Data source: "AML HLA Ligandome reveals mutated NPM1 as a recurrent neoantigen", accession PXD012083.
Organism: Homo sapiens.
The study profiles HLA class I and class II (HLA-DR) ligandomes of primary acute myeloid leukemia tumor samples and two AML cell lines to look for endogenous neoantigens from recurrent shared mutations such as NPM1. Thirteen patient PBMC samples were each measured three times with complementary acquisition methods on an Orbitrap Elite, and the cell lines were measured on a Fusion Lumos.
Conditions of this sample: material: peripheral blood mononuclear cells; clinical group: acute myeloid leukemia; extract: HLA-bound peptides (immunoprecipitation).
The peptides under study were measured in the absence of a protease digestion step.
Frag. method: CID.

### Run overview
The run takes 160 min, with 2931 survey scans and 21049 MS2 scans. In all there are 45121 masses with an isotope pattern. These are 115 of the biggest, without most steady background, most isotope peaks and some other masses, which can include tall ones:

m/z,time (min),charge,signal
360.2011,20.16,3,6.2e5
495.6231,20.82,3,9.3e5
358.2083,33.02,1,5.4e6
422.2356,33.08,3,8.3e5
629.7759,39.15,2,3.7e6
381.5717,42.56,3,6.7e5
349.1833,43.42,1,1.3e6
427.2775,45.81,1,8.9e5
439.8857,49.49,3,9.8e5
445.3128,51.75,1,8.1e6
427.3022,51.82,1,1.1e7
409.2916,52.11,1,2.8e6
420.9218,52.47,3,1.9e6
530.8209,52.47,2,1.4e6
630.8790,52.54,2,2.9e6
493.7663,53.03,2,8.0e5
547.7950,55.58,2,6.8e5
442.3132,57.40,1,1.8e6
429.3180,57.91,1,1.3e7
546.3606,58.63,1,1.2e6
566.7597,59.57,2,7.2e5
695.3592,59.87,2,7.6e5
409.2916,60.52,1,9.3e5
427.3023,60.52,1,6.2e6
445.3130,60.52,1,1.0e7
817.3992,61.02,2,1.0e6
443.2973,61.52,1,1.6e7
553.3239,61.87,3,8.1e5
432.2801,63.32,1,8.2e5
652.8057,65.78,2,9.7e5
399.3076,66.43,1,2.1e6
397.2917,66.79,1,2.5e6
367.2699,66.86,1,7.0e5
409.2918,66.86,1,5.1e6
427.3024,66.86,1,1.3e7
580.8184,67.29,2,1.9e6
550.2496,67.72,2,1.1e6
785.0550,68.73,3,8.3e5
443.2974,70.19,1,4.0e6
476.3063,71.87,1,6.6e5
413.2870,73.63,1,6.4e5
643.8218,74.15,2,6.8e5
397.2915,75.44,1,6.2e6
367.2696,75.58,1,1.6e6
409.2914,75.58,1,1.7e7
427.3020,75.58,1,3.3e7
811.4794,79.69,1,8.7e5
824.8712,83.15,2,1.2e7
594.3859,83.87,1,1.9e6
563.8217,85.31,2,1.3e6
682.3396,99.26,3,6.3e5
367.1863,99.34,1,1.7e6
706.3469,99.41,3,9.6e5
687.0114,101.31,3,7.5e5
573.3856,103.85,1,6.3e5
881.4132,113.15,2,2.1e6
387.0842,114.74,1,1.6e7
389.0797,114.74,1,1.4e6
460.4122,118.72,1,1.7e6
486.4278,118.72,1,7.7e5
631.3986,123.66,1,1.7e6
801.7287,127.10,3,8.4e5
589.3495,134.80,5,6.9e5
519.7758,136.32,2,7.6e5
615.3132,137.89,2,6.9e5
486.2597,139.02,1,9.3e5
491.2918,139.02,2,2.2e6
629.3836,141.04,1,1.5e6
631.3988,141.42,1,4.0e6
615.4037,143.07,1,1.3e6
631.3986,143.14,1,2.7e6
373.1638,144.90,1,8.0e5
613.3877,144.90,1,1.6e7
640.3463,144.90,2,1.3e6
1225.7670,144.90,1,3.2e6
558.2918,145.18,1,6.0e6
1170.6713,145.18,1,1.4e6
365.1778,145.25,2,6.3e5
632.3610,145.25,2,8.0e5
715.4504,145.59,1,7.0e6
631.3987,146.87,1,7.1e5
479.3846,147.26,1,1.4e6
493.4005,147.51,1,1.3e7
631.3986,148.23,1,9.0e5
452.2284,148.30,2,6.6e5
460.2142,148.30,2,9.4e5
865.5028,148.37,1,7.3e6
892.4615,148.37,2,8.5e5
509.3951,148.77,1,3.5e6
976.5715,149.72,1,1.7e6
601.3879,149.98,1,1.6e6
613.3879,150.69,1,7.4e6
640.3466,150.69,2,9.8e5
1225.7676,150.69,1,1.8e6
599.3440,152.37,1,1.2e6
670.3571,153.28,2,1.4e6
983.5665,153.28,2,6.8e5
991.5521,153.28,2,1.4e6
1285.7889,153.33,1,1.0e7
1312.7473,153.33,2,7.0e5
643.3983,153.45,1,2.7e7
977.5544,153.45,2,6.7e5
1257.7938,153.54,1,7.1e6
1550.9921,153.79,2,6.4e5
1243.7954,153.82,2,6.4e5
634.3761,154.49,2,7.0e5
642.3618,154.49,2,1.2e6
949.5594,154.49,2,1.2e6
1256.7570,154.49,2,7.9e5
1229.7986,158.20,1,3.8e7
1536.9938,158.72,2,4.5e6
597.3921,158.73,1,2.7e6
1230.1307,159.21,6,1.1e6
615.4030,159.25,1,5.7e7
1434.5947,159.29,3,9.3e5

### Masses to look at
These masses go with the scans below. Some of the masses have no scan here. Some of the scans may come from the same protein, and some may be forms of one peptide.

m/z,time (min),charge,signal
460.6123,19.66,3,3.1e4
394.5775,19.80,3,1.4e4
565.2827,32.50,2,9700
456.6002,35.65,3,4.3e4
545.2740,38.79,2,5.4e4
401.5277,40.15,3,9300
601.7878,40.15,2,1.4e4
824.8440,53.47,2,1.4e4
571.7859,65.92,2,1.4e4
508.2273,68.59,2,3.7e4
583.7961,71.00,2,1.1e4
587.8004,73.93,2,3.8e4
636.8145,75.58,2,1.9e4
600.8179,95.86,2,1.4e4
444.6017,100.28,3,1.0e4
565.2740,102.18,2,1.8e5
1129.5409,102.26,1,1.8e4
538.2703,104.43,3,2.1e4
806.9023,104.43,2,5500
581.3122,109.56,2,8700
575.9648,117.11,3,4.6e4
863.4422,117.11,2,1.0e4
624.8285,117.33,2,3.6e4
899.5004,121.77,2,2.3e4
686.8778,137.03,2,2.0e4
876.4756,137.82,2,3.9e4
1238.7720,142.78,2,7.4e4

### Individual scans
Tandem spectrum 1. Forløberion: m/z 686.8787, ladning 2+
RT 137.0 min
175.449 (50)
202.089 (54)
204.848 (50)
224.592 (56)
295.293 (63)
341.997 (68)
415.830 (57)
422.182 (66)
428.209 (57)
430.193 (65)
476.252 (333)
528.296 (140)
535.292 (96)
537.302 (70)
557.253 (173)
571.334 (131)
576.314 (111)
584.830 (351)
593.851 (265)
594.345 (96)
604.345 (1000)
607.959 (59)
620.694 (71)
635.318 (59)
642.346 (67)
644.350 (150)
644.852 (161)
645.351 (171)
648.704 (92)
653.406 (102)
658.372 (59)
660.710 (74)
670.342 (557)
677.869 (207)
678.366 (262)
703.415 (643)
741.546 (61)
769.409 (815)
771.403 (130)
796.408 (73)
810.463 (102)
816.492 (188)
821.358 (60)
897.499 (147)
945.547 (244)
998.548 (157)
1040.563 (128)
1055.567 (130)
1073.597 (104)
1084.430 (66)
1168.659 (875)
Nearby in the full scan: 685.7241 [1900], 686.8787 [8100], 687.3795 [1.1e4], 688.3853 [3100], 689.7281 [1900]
Top candidate: GEIQEIVKTGLW
How sure: almost certain
Source protein: Coatomer subunit beta' (COPB2, P35606)
Annotated peaks:
b4: 428.21
y4: 476.25
b10²⁺: 528.30
y9²⁺: 537.30
b5: 557.25
b11-NH3²⁺: 576.31
b11²⁺: 584.83
y10²⁺: 593.85
y5: 604.35
a6: 642.35
y11²⁺: 658.37
b6: 670.34
parent-H2O²⁺: 677.87
parent-NH3²⁺: 678.37
y6: 703.42
b7: 769.41
y7: 816.49
b8: 897.50
y8: 945.55
b9: 998.55
b10: 1055.57
y9: 1073.60
b11: 1168.66

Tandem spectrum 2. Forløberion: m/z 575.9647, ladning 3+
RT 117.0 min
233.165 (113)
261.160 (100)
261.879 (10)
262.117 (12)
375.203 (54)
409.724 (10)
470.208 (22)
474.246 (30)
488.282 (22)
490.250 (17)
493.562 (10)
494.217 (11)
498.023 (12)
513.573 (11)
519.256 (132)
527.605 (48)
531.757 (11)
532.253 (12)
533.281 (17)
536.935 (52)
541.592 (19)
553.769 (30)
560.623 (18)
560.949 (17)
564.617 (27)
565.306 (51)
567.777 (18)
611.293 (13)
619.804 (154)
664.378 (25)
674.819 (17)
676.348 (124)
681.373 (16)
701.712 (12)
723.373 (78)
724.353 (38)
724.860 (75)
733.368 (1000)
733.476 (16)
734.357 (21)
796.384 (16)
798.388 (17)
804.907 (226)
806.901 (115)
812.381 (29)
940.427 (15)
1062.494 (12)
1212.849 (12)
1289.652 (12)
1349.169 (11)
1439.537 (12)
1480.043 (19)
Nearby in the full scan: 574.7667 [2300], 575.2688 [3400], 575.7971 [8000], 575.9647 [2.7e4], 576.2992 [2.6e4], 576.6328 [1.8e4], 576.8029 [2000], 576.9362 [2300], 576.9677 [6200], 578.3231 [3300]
Top candidate: LFNLSKEDDVRQYV
How sure: almost certain
Source protein: Small ribosomal subunit protein eS6 (RPS6, P62753)
Annotated peaks:
a2: 233.17
b2: 261.16
int. FN: 262.12
b3: 375.20
b8²⁺: 474.25
b4: 488.28
b9²⁺: 531.76
y4: 565.31
y9-NH3²⁺: 567.78
y10-NH3²⁺: 611.29
y10²⁺: 619.80
y5: 664.38
y11²⁺: 676.35
b12²⁺: 723.37
y12-NH3²⁺: 724.86
y12²⁺: 733.37
b13-NH3²⁺: 796.38
y13-NH3²⁺: 798.39
b13²⁺: 804.91
y13²⁺: 806.90

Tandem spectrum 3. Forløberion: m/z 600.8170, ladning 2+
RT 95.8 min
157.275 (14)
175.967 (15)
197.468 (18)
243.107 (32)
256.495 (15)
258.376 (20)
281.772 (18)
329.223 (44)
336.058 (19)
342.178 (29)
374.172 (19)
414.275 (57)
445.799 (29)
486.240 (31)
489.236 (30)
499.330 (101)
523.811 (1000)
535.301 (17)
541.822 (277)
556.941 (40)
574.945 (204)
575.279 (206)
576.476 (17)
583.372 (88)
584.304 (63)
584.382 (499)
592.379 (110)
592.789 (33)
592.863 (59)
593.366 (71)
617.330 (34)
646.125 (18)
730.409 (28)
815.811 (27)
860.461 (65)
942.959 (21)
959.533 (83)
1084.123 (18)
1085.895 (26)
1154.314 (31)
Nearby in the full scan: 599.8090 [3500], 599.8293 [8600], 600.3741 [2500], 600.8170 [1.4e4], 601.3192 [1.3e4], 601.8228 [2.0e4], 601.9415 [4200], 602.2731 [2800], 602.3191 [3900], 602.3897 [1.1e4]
Top candidate: NQVEIKPEMI
How sure: highly likely
Source protein: Small ribosomal subunit protein uS19 (RPS15, P62841)
Annotated peaks:
b2: 243.11
b3: 342.18
y3-H2O: 374.17
y4: 489.24
b5: 584.30
y5: 617.33
y6: 730.41

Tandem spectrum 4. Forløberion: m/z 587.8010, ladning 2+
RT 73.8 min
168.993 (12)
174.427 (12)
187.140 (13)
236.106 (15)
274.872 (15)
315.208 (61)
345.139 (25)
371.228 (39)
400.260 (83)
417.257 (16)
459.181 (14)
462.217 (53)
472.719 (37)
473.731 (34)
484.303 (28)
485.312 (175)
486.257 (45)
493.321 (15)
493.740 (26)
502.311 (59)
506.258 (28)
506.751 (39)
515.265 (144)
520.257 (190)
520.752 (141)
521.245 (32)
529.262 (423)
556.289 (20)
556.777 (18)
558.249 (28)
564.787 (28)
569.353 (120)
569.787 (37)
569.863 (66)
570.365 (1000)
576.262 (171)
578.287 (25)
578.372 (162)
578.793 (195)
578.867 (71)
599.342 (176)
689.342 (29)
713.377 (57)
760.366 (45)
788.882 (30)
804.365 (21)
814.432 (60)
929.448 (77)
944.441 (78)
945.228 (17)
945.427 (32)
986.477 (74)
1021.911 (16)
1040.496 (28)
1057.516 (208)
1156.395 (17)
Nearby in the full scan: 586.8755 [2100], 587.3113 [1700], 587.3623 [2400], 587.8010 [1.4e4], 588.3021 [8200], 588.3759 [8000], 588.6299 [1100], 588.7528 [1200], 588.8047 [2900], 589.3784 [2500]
Top candidate: KELDINTDGAV
How sure: almost certain
Source protein: Protein S100-A8 (S100A8, P05109)
Annotated peaks:
int. TDGA: 345.14
b3: 371.23
y5: 462.22
b4: 486.26
b9²⁺: 493.74
b10-H2O²⁺: 520.26
b10-NH3²⁺: 520.75
b10²⁺: 529.26
y6-H2O: 558.25
y6: 576.26
parent-H2O²⁺: 578.79
b5: 599.34
y7: 689.34
b6: 713.38
y8: 804.37
b7: 814.43
b8: 929.45
b9: 986.48
b10-NH3: 1040.50
b10: 1057.52

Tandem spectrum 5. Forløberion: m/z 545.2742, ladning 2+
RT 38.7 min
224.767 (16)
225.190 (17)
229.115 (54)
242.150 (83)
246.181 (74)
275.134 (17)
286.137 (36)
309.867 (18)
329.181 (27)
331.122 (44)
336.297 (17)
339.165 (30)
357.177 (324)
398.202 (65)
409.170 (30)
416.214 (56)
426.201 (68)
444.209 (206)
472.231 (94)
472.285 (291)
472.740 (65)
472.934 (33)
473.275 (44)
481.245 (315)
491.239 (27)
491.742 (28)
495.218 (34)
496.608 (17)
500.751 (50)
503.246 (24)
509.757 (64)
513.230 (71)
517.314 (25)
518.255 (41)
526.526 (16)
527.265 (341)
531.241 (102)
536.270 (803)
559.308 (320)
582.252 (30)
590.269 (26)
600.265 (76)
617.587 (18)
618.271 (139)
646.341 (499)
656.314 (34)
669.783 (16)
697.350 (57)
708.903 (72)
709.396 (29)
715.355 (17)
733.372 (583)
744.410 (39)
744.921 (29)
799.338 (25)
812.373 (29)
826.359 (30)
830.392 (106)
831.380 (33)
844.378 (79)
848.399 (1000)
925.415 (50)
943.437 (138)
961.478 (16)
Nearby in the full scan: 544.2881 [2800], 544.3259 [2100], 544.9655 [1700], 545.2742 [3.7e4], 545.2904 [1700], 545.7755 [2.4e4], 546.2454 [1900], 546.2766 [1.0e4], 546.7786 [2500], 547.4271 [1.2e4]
Top candidate: AGIDSSSPEVK
How sure: almost certain
Source protein: Poly(rC)-binding protein 1 (PCBP1, Q15365)
Annotated peaks:
b3: 242.15
y2: 246.18
int. GID: 286.14
a4: 329.18
b4-H2O: 339.17
b4: 357.18
a5: 416.21
b5-H2O: 426.20
b5: 444.21
y9²⁺: 481.25
y10-H2O²⁺: 500.75
a6: 503.25
y10²⁺: 509.76
b6-H2O: 513.23
b6: 531.24
parent-H2O²⁺: 536.27
y5: 559.31
b7-H2O: 600.27
b7: 618.27
y6: 646.34
y7-H2O: 715.36
y7: 733.37
b9-H2O: 826.36
y8-H2O: 830.39
y8-NH3: 831.38
y8: 848.40
b10: 943.44
y9: 961.48

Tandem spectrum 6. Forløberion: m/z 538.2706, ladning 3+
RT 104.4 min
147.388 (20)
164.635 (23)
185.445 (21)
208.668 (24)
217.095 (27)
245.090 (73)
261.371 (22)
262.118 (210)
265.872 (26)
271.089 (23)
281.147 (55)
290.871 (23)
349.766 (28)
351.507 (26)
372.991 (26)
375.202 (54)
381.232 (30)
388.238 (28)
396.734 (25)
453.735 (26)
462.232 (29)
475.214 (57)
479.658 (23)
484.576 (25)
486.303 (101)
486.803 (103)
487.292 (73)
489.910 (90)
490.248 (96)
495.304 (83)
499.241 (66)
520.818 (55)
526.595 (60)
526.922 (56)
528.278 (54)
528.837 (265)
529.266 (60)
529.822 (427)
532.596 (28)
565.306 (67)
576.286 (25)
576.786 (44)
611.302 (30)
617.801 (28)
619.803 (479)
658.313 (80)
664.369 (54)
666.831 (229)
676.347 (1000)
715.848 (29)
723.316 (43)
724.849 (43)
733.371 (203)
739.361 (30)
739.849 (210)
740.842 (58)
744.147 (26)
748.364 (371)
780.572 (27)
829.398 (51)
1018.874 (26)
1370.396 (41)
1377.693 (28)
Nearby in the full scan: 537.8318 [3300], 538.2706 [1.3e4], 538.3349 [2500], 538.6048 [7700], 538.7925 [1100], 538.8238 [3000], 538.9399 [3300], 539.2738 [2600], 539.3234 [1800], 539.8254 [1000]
Compared with scan 2, the neutral mass is about 113.08 Da lighter. The peaks in common include scan 2's y4, y5, y10²⁺, y11²⁺ and y12²⁺. Moved by the same mass, divided by the ion's charge: that scan's b3 to 262.12 (b2 here), b4 to 375.20 (b3 here), b9²⁺ to 475.21 (b8²⁺ here), b12²⁺ to 666.83 (b11²⁺ here), b13²⁺ to 748.36 (b12²⁺ here).
Top candidate: FNLSKEDDVRQYV
How sure: almost certain
Source protein: Small ribosomal subunit protein eS6 (RPS6, P62753)
Annotated peaks:
b2-NH3: 245.09
b2: 262.12
y2: 281.15
b3: 375.20
b4: 462.23
b8²⁺: 475.21
parent-NH3³⁺: 532.60
y4: 565.31
y9²⁺: 576.29
y10-NH3²⁺: 611.30
y10²⁺: 619.80
b11-NH3²⁺: 658.31
y5: 664.37
b11²⁺: 666.83
y11²⁺: 676.35
y12-NH3²⁺: 724.85
y12²⁺: 733.37
b12-H2O²⁺: 739.36
b12-NH3²⁺: 739.85
b12²⁺: 748.36

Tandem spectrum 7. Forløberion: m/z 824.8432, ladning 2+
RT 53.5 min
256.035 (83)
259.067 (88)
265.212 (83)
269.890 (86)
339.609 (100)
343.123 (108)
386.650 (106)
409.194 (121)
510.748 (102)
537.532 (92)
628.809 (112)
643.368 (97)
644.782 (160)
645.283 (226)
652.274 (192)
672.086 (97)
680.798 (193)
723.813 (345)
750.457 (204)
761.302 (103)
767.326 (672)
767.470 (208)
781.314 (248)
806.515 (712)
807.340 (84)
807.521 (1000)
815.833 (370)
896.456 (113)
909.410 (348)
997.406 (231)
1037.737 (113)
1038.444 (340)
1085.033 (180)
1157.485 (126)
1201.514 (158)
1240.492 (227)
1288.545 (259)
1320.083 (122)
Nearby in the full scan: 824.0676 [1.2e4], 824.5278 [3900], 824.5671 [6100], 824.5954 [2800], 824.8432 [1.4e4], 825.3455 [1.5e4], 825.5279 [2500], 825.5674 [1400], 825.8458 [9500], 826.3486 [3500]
Top candidate: DSSASYEKENEMMK
How sure: almost certain
Source protein: DNA-binding protein Ikaros (IKZF1, Q13422)
Annotated peaks:
b4-H2O: 343.12
y3: 409.19
y10²⁺: 644.78
y10²⁺ 13C: 645.28
y5: 652.27
y12²⁺: 723.81
y13²⁺: 767.33
y6: 781.31
parent-H2O²⁺: 815.83
y7: 909.41
b9: 997.41
y8: 1038.44
y9: 1201.51
b11: 1240.49
y10: 1288.55

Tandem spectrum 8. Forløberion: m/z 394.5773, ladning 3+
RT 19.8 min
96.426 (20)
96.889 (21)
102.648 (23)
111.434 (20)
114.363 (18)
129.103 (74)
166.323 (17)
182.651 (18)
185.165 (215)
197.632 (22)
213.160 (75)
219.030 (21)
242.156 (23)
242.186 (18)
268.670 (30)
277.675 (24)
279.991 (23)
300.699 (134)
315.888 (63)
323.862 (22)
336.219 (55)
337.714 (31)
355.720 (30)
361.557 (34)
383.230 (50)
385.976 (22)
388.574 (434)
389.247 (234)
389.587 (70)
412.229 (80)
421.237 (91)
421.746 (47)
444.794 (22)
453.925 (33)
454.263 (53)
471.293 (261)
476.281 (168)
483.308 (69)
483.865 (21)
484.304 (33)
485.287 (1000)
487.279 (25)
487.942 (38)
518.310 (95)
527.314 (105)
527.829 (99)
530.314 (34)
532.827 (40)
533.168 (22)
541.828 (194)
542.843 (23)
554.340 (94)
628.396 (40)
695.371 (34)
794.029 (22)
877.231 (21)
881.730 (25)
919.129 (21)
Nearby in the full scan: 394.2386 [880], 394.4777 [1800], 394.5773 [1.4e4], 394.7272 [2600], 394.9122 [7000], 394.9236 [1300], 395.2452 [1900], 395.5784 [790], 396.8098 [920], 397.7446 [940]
Top candidate: VIKMGVAAHKK
How sure: almost certain
Source protein: Protein S100-A8 (S100A8, P05109)
Annotated peaks:
y1-H2O: 129.10
a2: 185.17
b2: 213.16
y4²⁺: 242.16
int. IK: 242.19
y5²⁺: 277.68
y9³⁺: 323.86
y7²⁺: 355.72
y10³⁺: 361.56
parent-H2O³⁺: 388.57
y8²⁺: 421.24
b9²⁺: 454.26
y4: 483.31
y9²⁺: 485.29
b10²⁺: 518.31
y10²⁺: 541.83
y5: 554.34

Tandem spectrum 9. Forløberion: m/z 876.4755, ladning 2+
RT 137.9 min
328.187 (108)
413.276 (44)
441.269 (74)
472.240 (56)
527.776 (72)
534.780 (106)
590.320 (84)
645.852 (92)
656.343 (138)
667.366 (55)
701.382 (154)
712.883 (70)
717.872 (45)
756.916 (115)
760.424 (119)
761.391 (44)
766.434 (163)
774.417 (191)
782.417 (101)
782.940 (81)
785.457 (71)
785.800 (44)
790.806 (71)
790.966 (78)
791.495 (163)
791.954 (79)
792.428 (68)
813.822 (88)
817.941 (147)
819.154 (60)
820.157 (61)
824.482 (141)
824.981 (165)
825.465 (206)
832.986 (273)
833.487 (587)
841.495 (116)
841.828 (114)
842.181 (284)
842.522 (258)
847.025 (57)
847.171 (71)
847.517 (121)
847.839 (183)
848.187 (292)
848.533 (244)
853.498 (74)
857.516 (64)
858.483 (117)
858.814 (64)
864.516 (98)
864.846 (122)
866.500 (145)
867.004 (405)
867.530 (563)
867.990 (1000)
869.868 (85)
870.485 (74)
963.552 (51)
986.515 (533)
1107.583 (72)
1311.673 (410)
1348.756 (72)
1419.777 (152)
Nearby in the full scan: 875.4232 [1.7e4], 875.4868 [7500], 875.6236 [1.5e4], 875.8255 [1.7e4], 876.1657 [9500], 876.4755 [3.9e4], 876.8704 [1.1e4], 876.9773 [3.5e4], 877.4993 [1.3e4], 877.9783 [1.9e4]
Top candidate: VLDLPDLPEDKLAQSV
How sure: almost certain
Source protein: Hypoxia up-regulated protein 1 (HYOU1, Q9Y4L1)
Annotated peaks:
b3: 328.19
a4: 413.28
b4: 441.27
y12²⁺: 656.34
b13-H2O²⁺: 701.38
y13²⁺: 712.88
y7: 760.42
y14-H2O²⁺: 761.39
b7: 766.43
b14²⁺: 774.42
b15²⁺: 817.94
y9: 986.52
y12: 1311.67
b12: 1348.76
b13: 1419.78

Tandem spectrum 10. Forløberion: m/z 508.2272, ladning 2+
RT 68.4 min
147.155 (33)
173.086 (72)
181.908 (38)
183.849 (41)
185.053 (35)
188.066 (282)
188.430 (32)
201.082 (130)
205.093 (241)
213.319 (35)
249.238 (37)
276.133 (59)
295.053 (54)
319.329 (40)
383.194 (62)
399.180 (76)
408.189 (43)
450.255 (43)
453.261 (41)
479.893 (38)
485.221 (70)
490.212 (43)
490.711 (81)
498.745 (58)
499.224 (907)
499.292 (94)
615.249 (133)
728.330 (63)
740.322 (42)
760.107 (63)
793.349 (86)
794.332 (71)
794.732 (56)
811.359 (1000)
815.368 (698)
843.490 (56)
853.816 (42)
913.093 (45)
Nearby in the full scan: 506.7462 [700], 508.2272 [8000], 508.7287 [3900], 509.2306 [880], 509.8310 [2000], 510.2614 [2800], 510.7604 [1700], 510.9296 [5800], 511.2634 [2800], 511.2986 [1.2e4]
Top candidate: AESIDHSAW
How sure: almost certain
Source protein: Vitamin K-dependent protein S (PROS1, P07225)
Annotated peaks:
y2: 276.13
b4-H2O: 383.19
y7-H2O²⁺: 399.18
y7²⁺: 408.19
parent-H2O²⁺: 499.22
y5: 615.25
y6: 728.33
b7: 740.32
b8-H2O: 793.35
b8: 811.36
y7: 815.37

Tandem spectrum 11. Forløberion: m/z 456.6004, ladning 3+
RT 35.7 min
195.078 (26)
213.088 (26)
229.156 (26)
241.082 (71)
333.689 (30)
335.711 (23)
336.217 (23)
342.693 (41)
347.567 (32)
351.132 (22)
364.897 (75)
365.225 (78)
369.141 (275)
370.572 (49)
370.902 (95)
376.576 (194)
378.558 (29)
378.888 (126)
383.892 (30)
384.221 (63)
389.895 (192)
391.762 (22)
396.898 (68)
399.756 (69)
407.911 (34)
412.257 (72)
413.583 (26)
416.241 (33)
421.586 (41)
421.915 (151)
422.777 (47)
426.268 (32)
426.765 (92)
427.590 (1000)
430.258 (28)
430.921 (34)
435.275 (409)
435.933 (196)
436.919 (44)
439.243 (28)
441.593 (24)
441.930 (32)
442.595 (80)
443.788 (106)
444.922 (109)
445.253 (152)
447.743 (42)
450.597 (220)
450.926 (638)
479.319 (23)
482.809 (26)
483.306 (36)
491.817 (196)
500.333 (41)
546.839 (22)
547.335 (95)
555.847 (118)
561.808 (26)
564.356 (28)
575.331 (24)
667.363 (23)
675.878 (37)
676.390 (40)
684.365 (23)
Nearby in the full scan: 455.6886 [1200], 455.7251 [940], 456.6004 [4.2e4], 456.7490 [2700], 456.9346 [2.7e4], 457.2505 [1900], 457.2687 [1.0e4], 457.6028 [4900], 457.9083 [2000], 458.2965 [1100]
Top candidate: [Gln->pyro-Glu]-QEQIAKRRRLS
How sure: highly likely
Source protein: Small ribosomal subunit protein eS6 (RPS6, P62753)
Annotated peaks:
a2: 213.09
b2: 241.08
y5-NH3²⁺: 335.71
b3-H2O: 351.13
b3: 369.14
y9³⁺: 376.58
y6-NH3²⁺: 399.76
y7-NH3²⁺: 435.28
y7²⁺: 443.79
parent-H2O³⁺: 450.60
parent-NH3³⁺: 450.93
y8-NH3²⁺: 491.82
y8²⁺: 500.33
y9-NH3²⁺: 555.85
y9²⁺: 564.36
b9²⁺: 575.33

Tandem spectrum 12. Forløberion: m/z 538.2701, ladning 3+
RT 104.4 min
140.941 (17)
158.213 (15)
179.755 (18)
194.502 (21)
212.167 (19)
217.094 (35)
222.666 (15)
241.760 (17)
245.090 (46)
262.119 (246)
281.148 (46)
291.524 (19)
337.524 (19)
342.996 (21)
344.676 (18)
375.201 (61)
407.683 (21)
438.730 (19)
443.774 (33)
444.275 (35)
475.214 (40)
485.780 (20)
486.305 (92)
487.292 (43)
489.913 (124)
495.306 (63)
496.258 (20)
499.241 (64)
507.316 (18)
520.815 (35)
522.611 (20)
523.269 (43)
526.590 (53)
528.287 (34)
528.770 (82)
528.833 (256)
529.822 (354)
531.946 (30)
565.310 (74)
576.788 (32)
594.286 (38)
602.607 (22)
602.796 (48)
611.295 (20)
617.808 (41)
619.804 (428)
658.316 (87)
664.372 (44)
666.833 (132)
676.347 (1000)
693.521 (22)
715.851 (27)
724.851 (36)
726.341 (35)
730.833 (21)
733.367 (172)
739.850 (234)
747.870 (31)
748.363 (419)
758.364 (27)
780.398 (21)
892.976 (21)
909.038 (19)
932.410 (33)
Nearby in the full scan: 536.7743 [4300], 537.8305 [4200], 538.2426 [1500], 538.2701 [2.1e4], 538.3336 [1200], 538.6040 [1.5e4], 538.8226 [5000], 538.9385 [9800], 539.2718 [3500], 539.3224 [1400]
The same precursor as scan 6 and at about the same time. Shared peaks include scan 6's b11²⁺, b12²⁺, y2, y4, y5, y10²⁺, y11²⁺ and y12²⁺.
Top candidate: FNLSKEDDVRQYV
How sure: almost certain
Source protein: Small ribosomal subunit protein eS6 (RPS6, P62753)
Annotated peaks:
b2-NH3: 245.09
b2: 262.12
y2: 281.15
b3: 375.20
b8²⁺: 475.21
y4: 565.31
b10-NH3²⁺: 594.29
b10²⁺: 602.80
y10-NH3²⁺: 611.30
y10²⁺: 619.80
b11-NH3²⁺: 658.32
y5: 664.37
b11²⁺: 666.83
y11²⁺: 676.35
y12-NH3²⁺: 724.85
y12²⁺: 733.37
b12-NH3²⁺: 739.85
b12²⁺: 748.36
b8-NH3: 932.41

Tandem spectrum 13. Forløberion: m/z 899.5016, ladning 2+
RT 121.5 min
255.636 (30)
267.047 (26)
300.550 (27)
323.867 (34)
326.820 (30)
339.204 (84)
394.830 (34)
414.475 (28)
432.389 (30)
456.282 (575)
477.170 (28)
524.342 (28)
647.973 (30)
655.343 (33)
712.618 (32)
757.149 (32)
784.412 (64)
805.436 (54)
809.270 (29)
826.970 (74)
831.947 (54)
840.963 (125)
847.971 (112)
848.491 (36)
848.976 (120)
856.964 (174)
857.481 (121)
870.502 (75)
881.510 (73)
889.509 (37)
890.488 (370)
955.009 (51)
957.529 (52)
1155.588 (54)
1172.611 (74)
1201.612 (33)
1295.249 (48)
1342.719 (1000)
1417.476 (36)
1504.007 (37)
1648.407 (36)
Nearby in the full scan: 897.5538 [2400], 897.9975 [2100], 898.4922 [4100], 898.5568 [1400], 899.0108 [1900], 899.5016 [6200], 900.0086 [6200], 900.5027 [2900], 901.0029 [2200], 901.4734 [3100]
Top candidate: ILLKEGTDSSQGIPQLV
How sure: highly likely
Source protein: T-complex protein 1 subunit eta (CCT7, Q99832)
Annotated peaks:
int. IPQ: 339.20
y4: 456.28
b15²⁺: 784.41
b16-H2O²⁺: 831.95
b16²⁺: 840.96
b8: 870.50
parent-H2O²⁺: 890.49
b9: 957.53
b11-NH3: 1155.59
b11: 1172.61
y12: 1201.61
b13: 1342.72

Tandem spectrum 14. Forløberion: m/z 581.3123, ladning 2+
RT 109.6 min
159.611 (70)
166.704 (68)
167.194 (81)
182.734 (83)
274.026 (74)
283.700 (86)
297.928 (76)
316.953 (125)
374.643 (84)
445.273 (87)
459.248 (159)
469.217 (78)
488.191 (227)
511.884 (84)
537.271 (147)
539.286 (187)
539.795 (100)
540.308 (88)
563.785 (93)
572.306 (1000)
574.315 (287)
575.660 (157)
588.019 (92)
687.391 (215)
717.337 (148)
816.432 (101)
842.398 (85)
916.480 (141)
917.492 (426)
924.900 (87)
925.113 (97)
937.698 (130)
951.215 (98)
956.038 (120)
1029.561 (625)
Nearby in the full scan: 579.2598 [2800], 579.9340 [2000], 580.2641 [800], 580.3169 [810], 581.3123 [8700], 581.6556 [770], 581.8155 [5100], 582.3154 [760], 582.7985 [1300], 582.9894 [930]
Top candidate: MLTELEKALN
How sure: almost certain
Source protein: Protein S100-A8 (S100A8, P05109)
Annotated peaks:
y4: 445.27
y8²⁺: 459.25
parent-H2O²⁺: 572.31
y5: 574.32
y6: 687.39
b6: 717.34
y7: 816.43
b8: 916.48
y8: 917.49
b9: 1029.56

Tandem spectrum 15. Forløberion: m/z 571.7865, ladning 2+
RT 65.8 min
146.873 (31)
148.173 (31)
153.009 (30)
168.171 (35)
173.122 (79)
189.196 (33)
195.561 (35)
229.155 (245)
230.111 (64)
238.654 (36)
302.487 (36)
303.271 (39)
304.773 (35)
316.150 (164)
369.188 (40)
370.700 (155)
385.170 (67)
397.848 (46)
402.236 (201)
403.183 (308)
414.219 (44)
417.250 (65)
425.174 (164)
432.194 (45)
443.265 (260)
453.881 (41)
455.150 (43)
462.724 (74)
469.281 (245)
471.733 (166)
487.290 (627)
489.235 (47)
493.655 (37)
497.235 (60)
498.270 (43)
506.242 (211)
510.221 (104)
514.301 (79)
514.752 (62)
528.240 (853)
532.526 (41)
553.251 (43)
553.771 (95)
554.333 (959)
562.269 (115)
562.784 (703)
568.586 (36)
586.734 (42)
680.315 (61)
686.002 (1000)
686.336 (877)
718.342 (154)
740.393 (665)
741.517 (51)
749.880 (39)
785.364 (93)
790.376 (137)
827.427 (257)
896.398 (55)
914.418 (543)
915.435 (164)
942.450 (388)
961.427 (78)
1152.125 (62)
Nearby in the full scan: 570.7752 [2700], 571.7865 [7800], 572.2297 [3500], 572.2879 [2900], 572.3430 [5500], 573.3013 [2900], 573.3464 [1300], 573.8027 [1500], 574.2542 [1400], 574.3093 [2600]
Top candidate: SLDSPEREPI
How sure: almost certain
Source protein: Sorting nexin-2 (SNX2, O60749)
Annotated peaks:
y2: 229.16
b3: 316.15
y6²⁺: 370.70
b4-H2O: 385.17
b4: 403.18
y7²⁺: 414.22
y8-H2O²⁺: 462.72
y8²⁺: 471.73
b9-H2O²⁺: 497.24
b9²⁺: 506.24
y4: 514.30
parent-H2O²⁺: 562.78
y6: 740.39
y7: 827.43
b8-H2O: 896.40
b8: 914.42
y8: 942.45

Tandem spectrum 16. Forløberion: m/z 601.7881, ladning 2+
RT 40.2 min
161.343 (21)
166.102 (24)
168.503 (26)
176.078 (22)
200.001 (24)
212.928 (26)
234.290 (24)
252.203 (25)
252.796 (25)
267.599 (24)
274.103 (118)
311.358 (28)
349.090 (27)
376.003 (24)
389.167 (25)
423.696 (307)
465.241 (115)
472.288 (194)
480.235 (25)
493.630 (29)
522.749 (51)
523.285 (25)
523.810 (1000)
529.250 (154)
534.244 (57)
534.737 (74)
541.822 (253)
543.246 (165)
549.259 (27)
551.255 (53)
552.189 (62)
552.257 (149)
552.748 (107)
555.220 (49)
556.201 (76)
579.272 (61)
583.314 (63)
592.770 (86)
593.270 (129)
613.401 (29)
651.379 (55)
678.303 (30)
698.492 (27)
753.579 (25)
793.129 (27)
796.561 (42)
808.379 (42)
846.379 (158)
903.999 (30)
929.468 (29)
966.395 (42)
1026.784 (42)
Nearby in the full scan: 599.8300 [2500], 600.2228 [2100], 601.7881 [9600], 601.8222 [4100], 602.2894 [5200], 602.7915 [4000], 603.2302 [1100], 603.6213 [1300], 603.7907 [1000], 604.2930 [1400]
Top candidate: TGDYDKKNYV
How sure: almost certain
Source protein: Claudin-5 (CLDN5, O00501)
Annotated peaks:
b3: 274.10
y7²⁺: 465.24
y8²⁺: 522.75
y4: 523.29
b9-H2O²⁺: 534.24
b9-NH3²⁺: 534.74
b9²⁺: 543.25
y9²⁺: 551.26
b5: 552.19
parent-NH3²⁺: 593.27
y5: 651.38
b7: 808.38
y7: 929.47

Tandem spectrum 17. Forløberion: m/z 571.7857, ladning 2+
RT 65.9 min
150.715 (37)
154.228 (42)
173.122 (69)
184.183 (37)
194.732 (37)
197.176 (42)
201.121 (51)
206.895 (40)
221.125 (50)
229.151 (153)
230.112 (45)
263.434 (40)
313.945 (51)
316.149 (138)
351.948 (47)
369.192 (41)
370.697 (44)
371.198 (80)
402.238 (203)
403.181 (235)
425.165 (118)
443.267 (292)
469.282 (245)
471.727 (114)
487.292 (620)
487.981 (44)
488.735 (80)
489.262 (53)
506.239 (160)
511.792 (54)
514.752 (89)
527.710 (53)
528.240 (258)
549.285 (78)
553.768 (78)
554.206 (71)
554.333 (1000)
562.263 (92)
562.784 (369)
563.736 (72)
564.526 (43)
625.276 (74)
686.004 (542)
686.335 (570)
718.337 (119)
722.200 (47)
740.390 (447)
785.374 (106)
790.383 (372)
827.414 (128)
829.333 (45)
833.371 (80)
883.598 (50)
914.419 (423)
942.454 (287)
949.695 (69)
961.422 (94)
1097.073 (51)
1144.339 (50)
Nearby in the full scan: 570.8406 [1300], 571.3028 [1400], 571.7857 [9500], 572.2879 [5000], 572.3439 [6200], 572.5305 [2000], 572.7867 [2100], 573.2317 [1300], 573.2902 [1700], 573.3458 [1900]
The same precursor as scan 15 and at about the same time. Recurring here: scan 15's b8, b9²⁺, y2, y6, y6²⁺, y7, y8 and y8²⁺.
Top candidate: SLDSPEREPI
How sure: almost certain
Source protein: Sorting nexin-2 (SNX2, O60749)
Annotated peaks:
b2: 201.12
y2: 229.15
b3: 316.15
y6²⁺: 370.70
b4: 403.18
y8²⁺: 471.73
b9²⁺: 506.24
parent-H2O²⁺: 562.78
y6: 740.39
b7: 785.37
y7: 827.41
b8: 914.42
y8: 942.45

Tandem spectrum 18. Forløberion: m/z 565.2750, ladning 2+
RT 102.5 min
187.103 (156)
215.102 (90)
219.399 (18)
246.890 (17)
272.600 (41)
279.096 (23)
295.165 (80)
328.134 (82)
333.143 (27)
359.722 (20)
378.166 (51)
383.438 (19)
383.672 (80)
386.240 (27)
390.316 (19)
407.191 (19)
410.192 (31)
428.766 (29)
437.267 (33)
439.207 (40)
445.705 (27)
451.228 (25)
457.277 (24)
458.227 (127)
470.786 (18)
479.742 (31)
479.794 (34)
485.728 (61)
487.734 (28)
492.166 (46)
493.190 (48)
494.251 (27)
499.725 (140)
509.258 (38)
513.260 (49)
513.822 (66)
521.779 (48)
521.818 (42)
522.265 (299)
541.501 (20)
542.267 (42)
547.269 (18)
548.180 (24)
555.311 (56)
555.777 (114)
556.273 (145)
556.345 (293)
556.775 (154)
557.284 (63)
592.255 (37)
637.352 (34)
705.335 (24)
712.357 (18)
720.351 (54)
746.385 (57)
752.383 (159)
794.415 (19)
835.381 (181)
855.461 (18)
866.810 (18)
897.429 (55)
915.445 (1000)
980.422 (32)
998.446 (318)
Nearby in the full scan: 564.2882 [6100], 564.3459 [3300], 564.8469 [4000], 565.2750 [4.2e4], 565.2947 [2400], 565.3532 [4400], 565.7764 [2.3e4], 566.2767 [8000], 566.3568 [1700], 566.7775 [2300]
Top candidate: DVYDKVDYL
How sure: almost certain
Source protein: Flotillin-2 (FLOT2, Q14254)
Annotated peaks:
b2: 215.10
int. YD: 279.10
y2: 295.17
b3: 378.17
int. YDK: 407.19
y3: 410.19
y7²⁺: 458.23
b4: 493.19
b8²⁺: 499.73
y4: 509.26
parent-H2O²⁺: 556.27
parent-H2O²⁺ 13C: 556.78
y5: 637.35
b6: 720.35
y6: 752.38
b7: 835.38
y7-H2O: 897.43
y7: 915.45
b8: 998.45

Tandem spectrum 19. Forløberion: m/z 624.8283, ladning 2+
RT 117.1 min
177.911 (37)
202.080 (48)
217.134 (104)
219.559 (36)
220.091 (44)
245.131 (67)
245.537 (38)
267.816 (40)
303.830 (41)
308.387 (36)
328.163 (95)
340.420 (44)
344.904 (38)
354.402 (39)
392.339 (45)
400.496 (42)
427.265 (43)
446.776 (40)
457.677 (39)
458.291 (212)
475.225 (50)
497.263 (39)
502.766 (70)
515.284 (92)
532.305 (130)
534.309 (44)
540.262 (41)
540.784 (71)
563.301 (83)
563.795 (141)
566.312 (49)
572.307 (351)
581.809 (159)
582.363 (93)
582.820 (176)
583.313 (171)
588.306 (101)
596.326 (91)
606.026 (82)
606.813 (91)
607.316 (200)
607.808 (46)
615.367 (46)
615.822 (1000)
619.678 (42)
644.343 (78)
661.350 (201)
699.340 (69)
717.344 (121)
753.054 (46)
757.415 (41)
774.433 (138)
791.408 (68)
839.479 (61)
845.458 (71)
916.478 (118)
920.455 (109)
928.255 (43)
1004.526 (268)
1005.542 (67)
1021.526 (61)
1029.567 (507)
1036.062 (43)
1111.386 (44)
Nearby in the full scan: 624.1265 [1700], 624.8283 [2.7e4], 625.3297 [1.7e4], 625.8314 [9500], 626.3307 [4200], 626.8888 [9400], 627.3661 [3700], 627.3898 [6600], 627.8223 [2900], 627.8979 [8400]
Against scan 14, the neutral mass is about 87.03 Da heavier. Recurring here: that scan's b6, b8 and b9. Moved by the same mass, divided by the ion's charge: that scan's y4 to 532.31 (y5 here), y5 to 661.35 (y6 here), y6 to 774.43 (y7 here), y8 to 1004.53 (y9 here), y8²⁺ to 502.77 (y9²⁺ here).
Top candidate: MLTELEKALNS
How sure: almost certain
Source protein: Protein S100-A8 (S100A8, P05109)
Annotated peaks:
y2-H2O: 202.08
a2: 217.13
y2: 220.09
b2: 245.13
b3-H2O: 328.16
int. KALN: 427.27
b4: 475.23
y9²⁺: 502.77
b9²⁺: 515.28
y5: 532.31
b10-H2O²⁺: 563.30
b10-NH3²⁺: 563.80
b10²⁺: 572.31
b5: 588.31
parent-H2O²⁺: 615.82
y6: 661.35
b6-H2O: 699.34
b6: 717.34
y7-NH3: 757.42
y7: 774.43
b8: 916.48
y9: 1004.53
b9: 1029.57

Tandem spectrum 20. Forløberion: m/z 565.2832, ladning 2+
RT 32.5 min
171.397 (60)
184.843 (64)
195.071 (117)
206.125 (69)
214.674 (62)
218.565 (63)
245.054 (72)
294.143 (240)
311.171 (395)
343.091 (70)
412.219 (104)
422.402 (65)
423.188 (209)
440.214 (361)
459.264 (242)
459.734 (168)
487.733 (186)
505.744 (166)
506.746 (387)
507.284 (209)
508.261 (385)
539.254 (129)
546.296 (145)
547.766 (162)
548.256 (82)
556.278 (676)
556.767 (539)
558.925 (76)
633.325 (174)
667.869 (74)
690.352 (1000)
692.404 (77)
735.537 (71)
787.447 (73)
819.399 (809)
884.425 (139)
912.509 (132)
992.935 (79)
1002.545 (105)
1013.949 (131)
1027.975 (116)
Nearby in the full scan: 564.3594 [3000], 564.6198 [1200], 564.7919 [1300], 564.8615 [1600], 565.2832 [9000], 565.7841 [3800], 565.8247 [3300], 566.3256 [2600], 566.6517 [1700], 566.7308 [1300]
Top candidate: NPVEGSSGRQV
How sure: almost certain
Source protein: Poly(rC)-binding protein 1 (PCBP1, Q15365)
Annotated peaks:
b3-NH3: 294.14
b3: 311.17
a4: 412.22
b4-NH3: 423.19
b4: 440.21
y4: 459.26
y9²⁺: 459.73
b10²⁺: 506.75
y10²⁺: 508.26
y5: 546.30
parent-H2O²⁺: 556.28
parent-NH3²⁺: 556.77
y6: 633.33
y7: 690.35
y8: 819.40
b9: 884.43

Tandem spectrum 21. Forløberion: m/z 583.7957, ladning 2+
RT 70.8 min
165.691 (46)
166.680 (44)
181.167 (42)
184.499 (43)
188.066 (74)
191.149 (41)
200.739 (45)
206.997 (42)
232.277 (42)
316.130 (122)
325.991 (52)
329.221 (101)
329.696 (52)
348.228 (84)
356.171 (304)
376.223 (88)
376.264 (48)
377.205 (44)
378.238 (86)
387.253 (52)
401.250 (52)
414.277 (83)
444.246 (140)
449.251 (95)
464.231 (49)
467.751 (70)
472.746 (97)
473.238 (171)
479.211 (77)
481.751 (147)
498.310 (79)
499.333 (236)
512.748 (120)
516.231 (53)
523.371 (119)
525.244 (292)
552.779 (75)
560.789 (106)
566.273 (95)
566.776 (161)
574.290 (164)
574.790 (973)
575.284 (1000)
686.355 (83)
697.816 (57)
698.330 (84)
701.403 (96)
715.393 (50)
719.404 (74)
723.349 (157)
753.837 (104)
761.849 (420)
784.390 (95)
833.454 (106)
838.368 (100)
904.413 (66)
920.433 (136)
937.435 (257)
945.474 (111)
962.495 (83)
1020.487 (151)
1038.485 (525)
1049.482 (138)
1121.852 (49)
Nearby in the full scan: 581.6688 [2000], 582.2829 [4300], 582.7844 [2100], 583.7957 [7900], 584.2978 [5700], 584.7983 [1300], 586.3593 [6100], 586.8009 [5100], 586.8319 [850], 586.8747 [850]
Top candidate: KTVDKFNEW
How sure: almost certain
Source protein: Trafficking protein particle complex subunit 2 (TRAPPC2, P0DI81)
Annotated peaks:
y2-H2O: 316.13
b3: 329.22
b4: 444.25
b8-H2O²⁺: 472.75
b8-NH3²⁺: 473.24
b8²⁺: 481.75
parent-H2O²⁺: 574.79
parent-NH3²⁺: 575.28
b6-H2O: 701.40
b6: 719.40
y5: 723.35
b7: 833.45
y6: 838.37
y7-NH3: 920.43
y7: 937.44
b8-NH3: 945.47
b8: 962.50
y8-H2O: 1020.49
y8: 1038.49

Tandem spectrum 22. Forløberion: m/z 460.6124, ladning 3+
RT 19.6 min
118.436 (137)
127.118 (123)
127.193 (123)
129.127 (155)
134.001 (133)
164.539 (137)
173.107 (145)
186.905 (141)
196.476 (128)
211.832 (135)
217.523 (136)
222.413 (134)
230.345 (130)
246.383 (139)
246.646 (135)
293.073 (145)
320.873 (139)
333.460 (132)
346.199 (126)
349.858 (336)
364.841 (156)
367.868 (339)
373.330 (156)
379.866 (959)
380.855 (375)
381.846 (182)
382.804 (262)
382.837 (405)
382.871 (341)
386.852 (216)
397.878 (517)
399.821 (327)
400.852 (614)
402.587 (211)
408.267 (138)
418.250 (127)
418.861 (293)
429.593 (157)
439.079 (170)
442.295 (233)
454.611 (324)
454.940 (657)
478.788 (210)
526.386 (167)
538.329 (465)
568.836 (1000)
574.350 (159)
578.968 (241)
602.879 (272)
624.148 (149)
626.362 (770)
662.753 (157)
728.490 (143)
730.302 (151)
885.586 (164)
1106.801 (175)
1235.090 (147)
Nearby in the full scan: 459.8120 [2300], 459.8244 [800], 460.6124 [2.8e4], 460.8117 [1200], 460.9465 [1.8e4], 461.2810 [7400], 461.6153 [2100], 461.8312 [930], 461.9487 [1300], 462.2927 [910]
Top candidate: unassigned

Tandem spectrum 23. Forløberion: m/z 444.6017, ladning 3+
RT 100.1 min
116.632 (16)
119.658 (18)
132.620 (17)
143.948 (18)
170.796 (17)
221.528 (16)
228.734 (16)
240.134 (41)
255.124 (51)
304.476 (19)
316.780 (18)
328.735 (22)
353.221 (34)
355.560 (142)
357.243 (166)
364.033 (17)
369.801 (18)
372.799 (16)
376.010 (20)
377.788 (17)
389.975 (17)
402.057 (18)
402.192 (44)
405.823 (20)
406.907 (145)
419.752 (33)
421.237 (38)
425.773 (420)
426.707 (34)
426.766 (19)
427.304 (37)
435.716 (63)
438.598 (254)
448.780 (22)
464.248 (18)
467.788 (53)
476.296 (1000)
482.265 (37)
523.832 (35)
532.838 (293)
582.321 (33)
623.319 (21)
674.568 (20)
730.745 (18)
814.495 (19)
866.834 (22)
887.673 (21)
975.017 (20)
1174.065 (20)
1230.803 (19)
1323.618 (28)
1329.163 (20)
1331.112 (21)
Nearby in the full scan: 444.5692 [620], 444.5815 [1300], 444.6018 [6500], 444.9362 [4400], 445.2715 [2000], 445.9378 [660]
Top candidate: [Gln->pyro-Glu]-QGVLTHGRVRLL
How sure: highly likely
Source protein: Small ribosomal subunit protein eS6 (RPS6, P62753)
Annotated peaks:
a3: 240.13
y5²⁺: 328.74
y9³⁺: 355.56
y6²⁺: 357.24
y7²⁺: 425.77
parent-H2O³⁺: 438.60
b5-H2O: 464.25
y8-NH3²⁺: 467.79
y8²⁺: 476.30
b5: 482.27
y9-H2O²⁺: 523.83
y9²⁺: 532.84

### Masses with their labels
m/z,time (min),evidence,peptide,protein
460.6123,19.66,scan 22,unknown,-
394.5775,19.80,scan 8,VIKMGVAAHKK,S100A8
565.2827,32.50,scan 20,NPVEGSSGRQV,PCBP1
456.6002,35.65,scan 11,[Gln->pyro-Glu]-QEQIAKRRRLS,RPS6
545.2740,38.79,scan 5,AGIDSSSPEVK,PCBP1
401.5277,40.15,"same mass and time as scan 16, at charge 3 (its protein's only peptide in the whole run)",TGDYDKKNYV,CLDN5 (rests on one peptide)
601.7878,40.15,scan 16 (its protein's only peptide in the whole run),TGDYDKKNYV,CLDN5 (rests on one peptide)
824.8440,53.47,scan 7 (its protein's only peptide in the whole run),DSSASYEKENEMMK,IKZF1 (rests on one peptide)
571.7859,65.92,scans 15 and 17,SLDSPEREPI,SNX2
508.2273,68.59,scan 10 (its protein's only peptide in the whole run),AESIDHSAW,PROS1 (rests on one peptide)
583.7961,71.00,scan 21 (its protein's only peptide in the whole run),KTVDKFNEW,TRAPPC2 (rests on one peptide)
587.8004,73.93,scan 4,KELDINTDGAV,S100A8
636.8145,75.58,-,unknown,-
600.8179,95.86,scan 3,NQVEIKPEMI,RPS15
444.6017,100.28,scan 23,[Gln->pyro-Glu]-QGVLTHGRVRLL,RPS6
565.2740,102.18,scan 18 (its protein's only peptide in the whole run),DVYDKVDYL,FLOT2 (rests on one peptide)
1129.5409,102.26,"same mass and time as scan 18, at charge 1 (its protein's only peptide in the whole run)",DVYDKVDYL,FLOT2 (rests on one peptide)
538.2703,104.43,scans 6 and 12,FNLSKEDDVRQYV,RPS6
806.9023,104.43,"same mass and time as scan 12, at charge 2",FNLSKEDDVRQYV,RPS6
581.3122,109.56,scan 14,MLTELEKALN,S100A8
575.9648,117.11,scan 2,LFNLSKEDDVRQYV,RPS6
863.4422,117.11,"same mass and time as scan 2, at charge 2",LFNLSKEDDVRQYV,RPS6
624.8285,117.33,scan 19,MLTELEKALNS,S100A8
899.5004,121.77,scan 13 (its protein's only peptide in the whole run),ILLKEGTDSSQGIPQLV,CCT7 (rests on one peptide)
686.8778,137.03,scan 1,GEIQEIVKTGLW,COPB2
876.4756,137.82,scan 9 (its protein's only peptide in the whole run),VLDLPDLPEDKLAQSV,HYOU1 (rests on one peptide)
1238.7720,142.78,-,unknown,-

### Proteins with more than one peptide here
- Scans 2, 6, 11, 12 and 23: 4 peptides of Small ribosomal subunit protein eS6 (RPS6, P62753). These scans cover residues 65-76, 144-157 and 225-235 of its 249 residues.
- Scans 4, 8, 14 and 19: 4 peptides of Protein S100-A8 (S100A8, P05109). These scans cover residues 1-11, 56-66 and 75-85 of its 93 residues.
- Scans 5 and 20: 2 peptides of Poly(rC)-binding protein 1 (PCBP1, Q15365). These scans cover residues 258-268 and 317-327 of its 356 residues.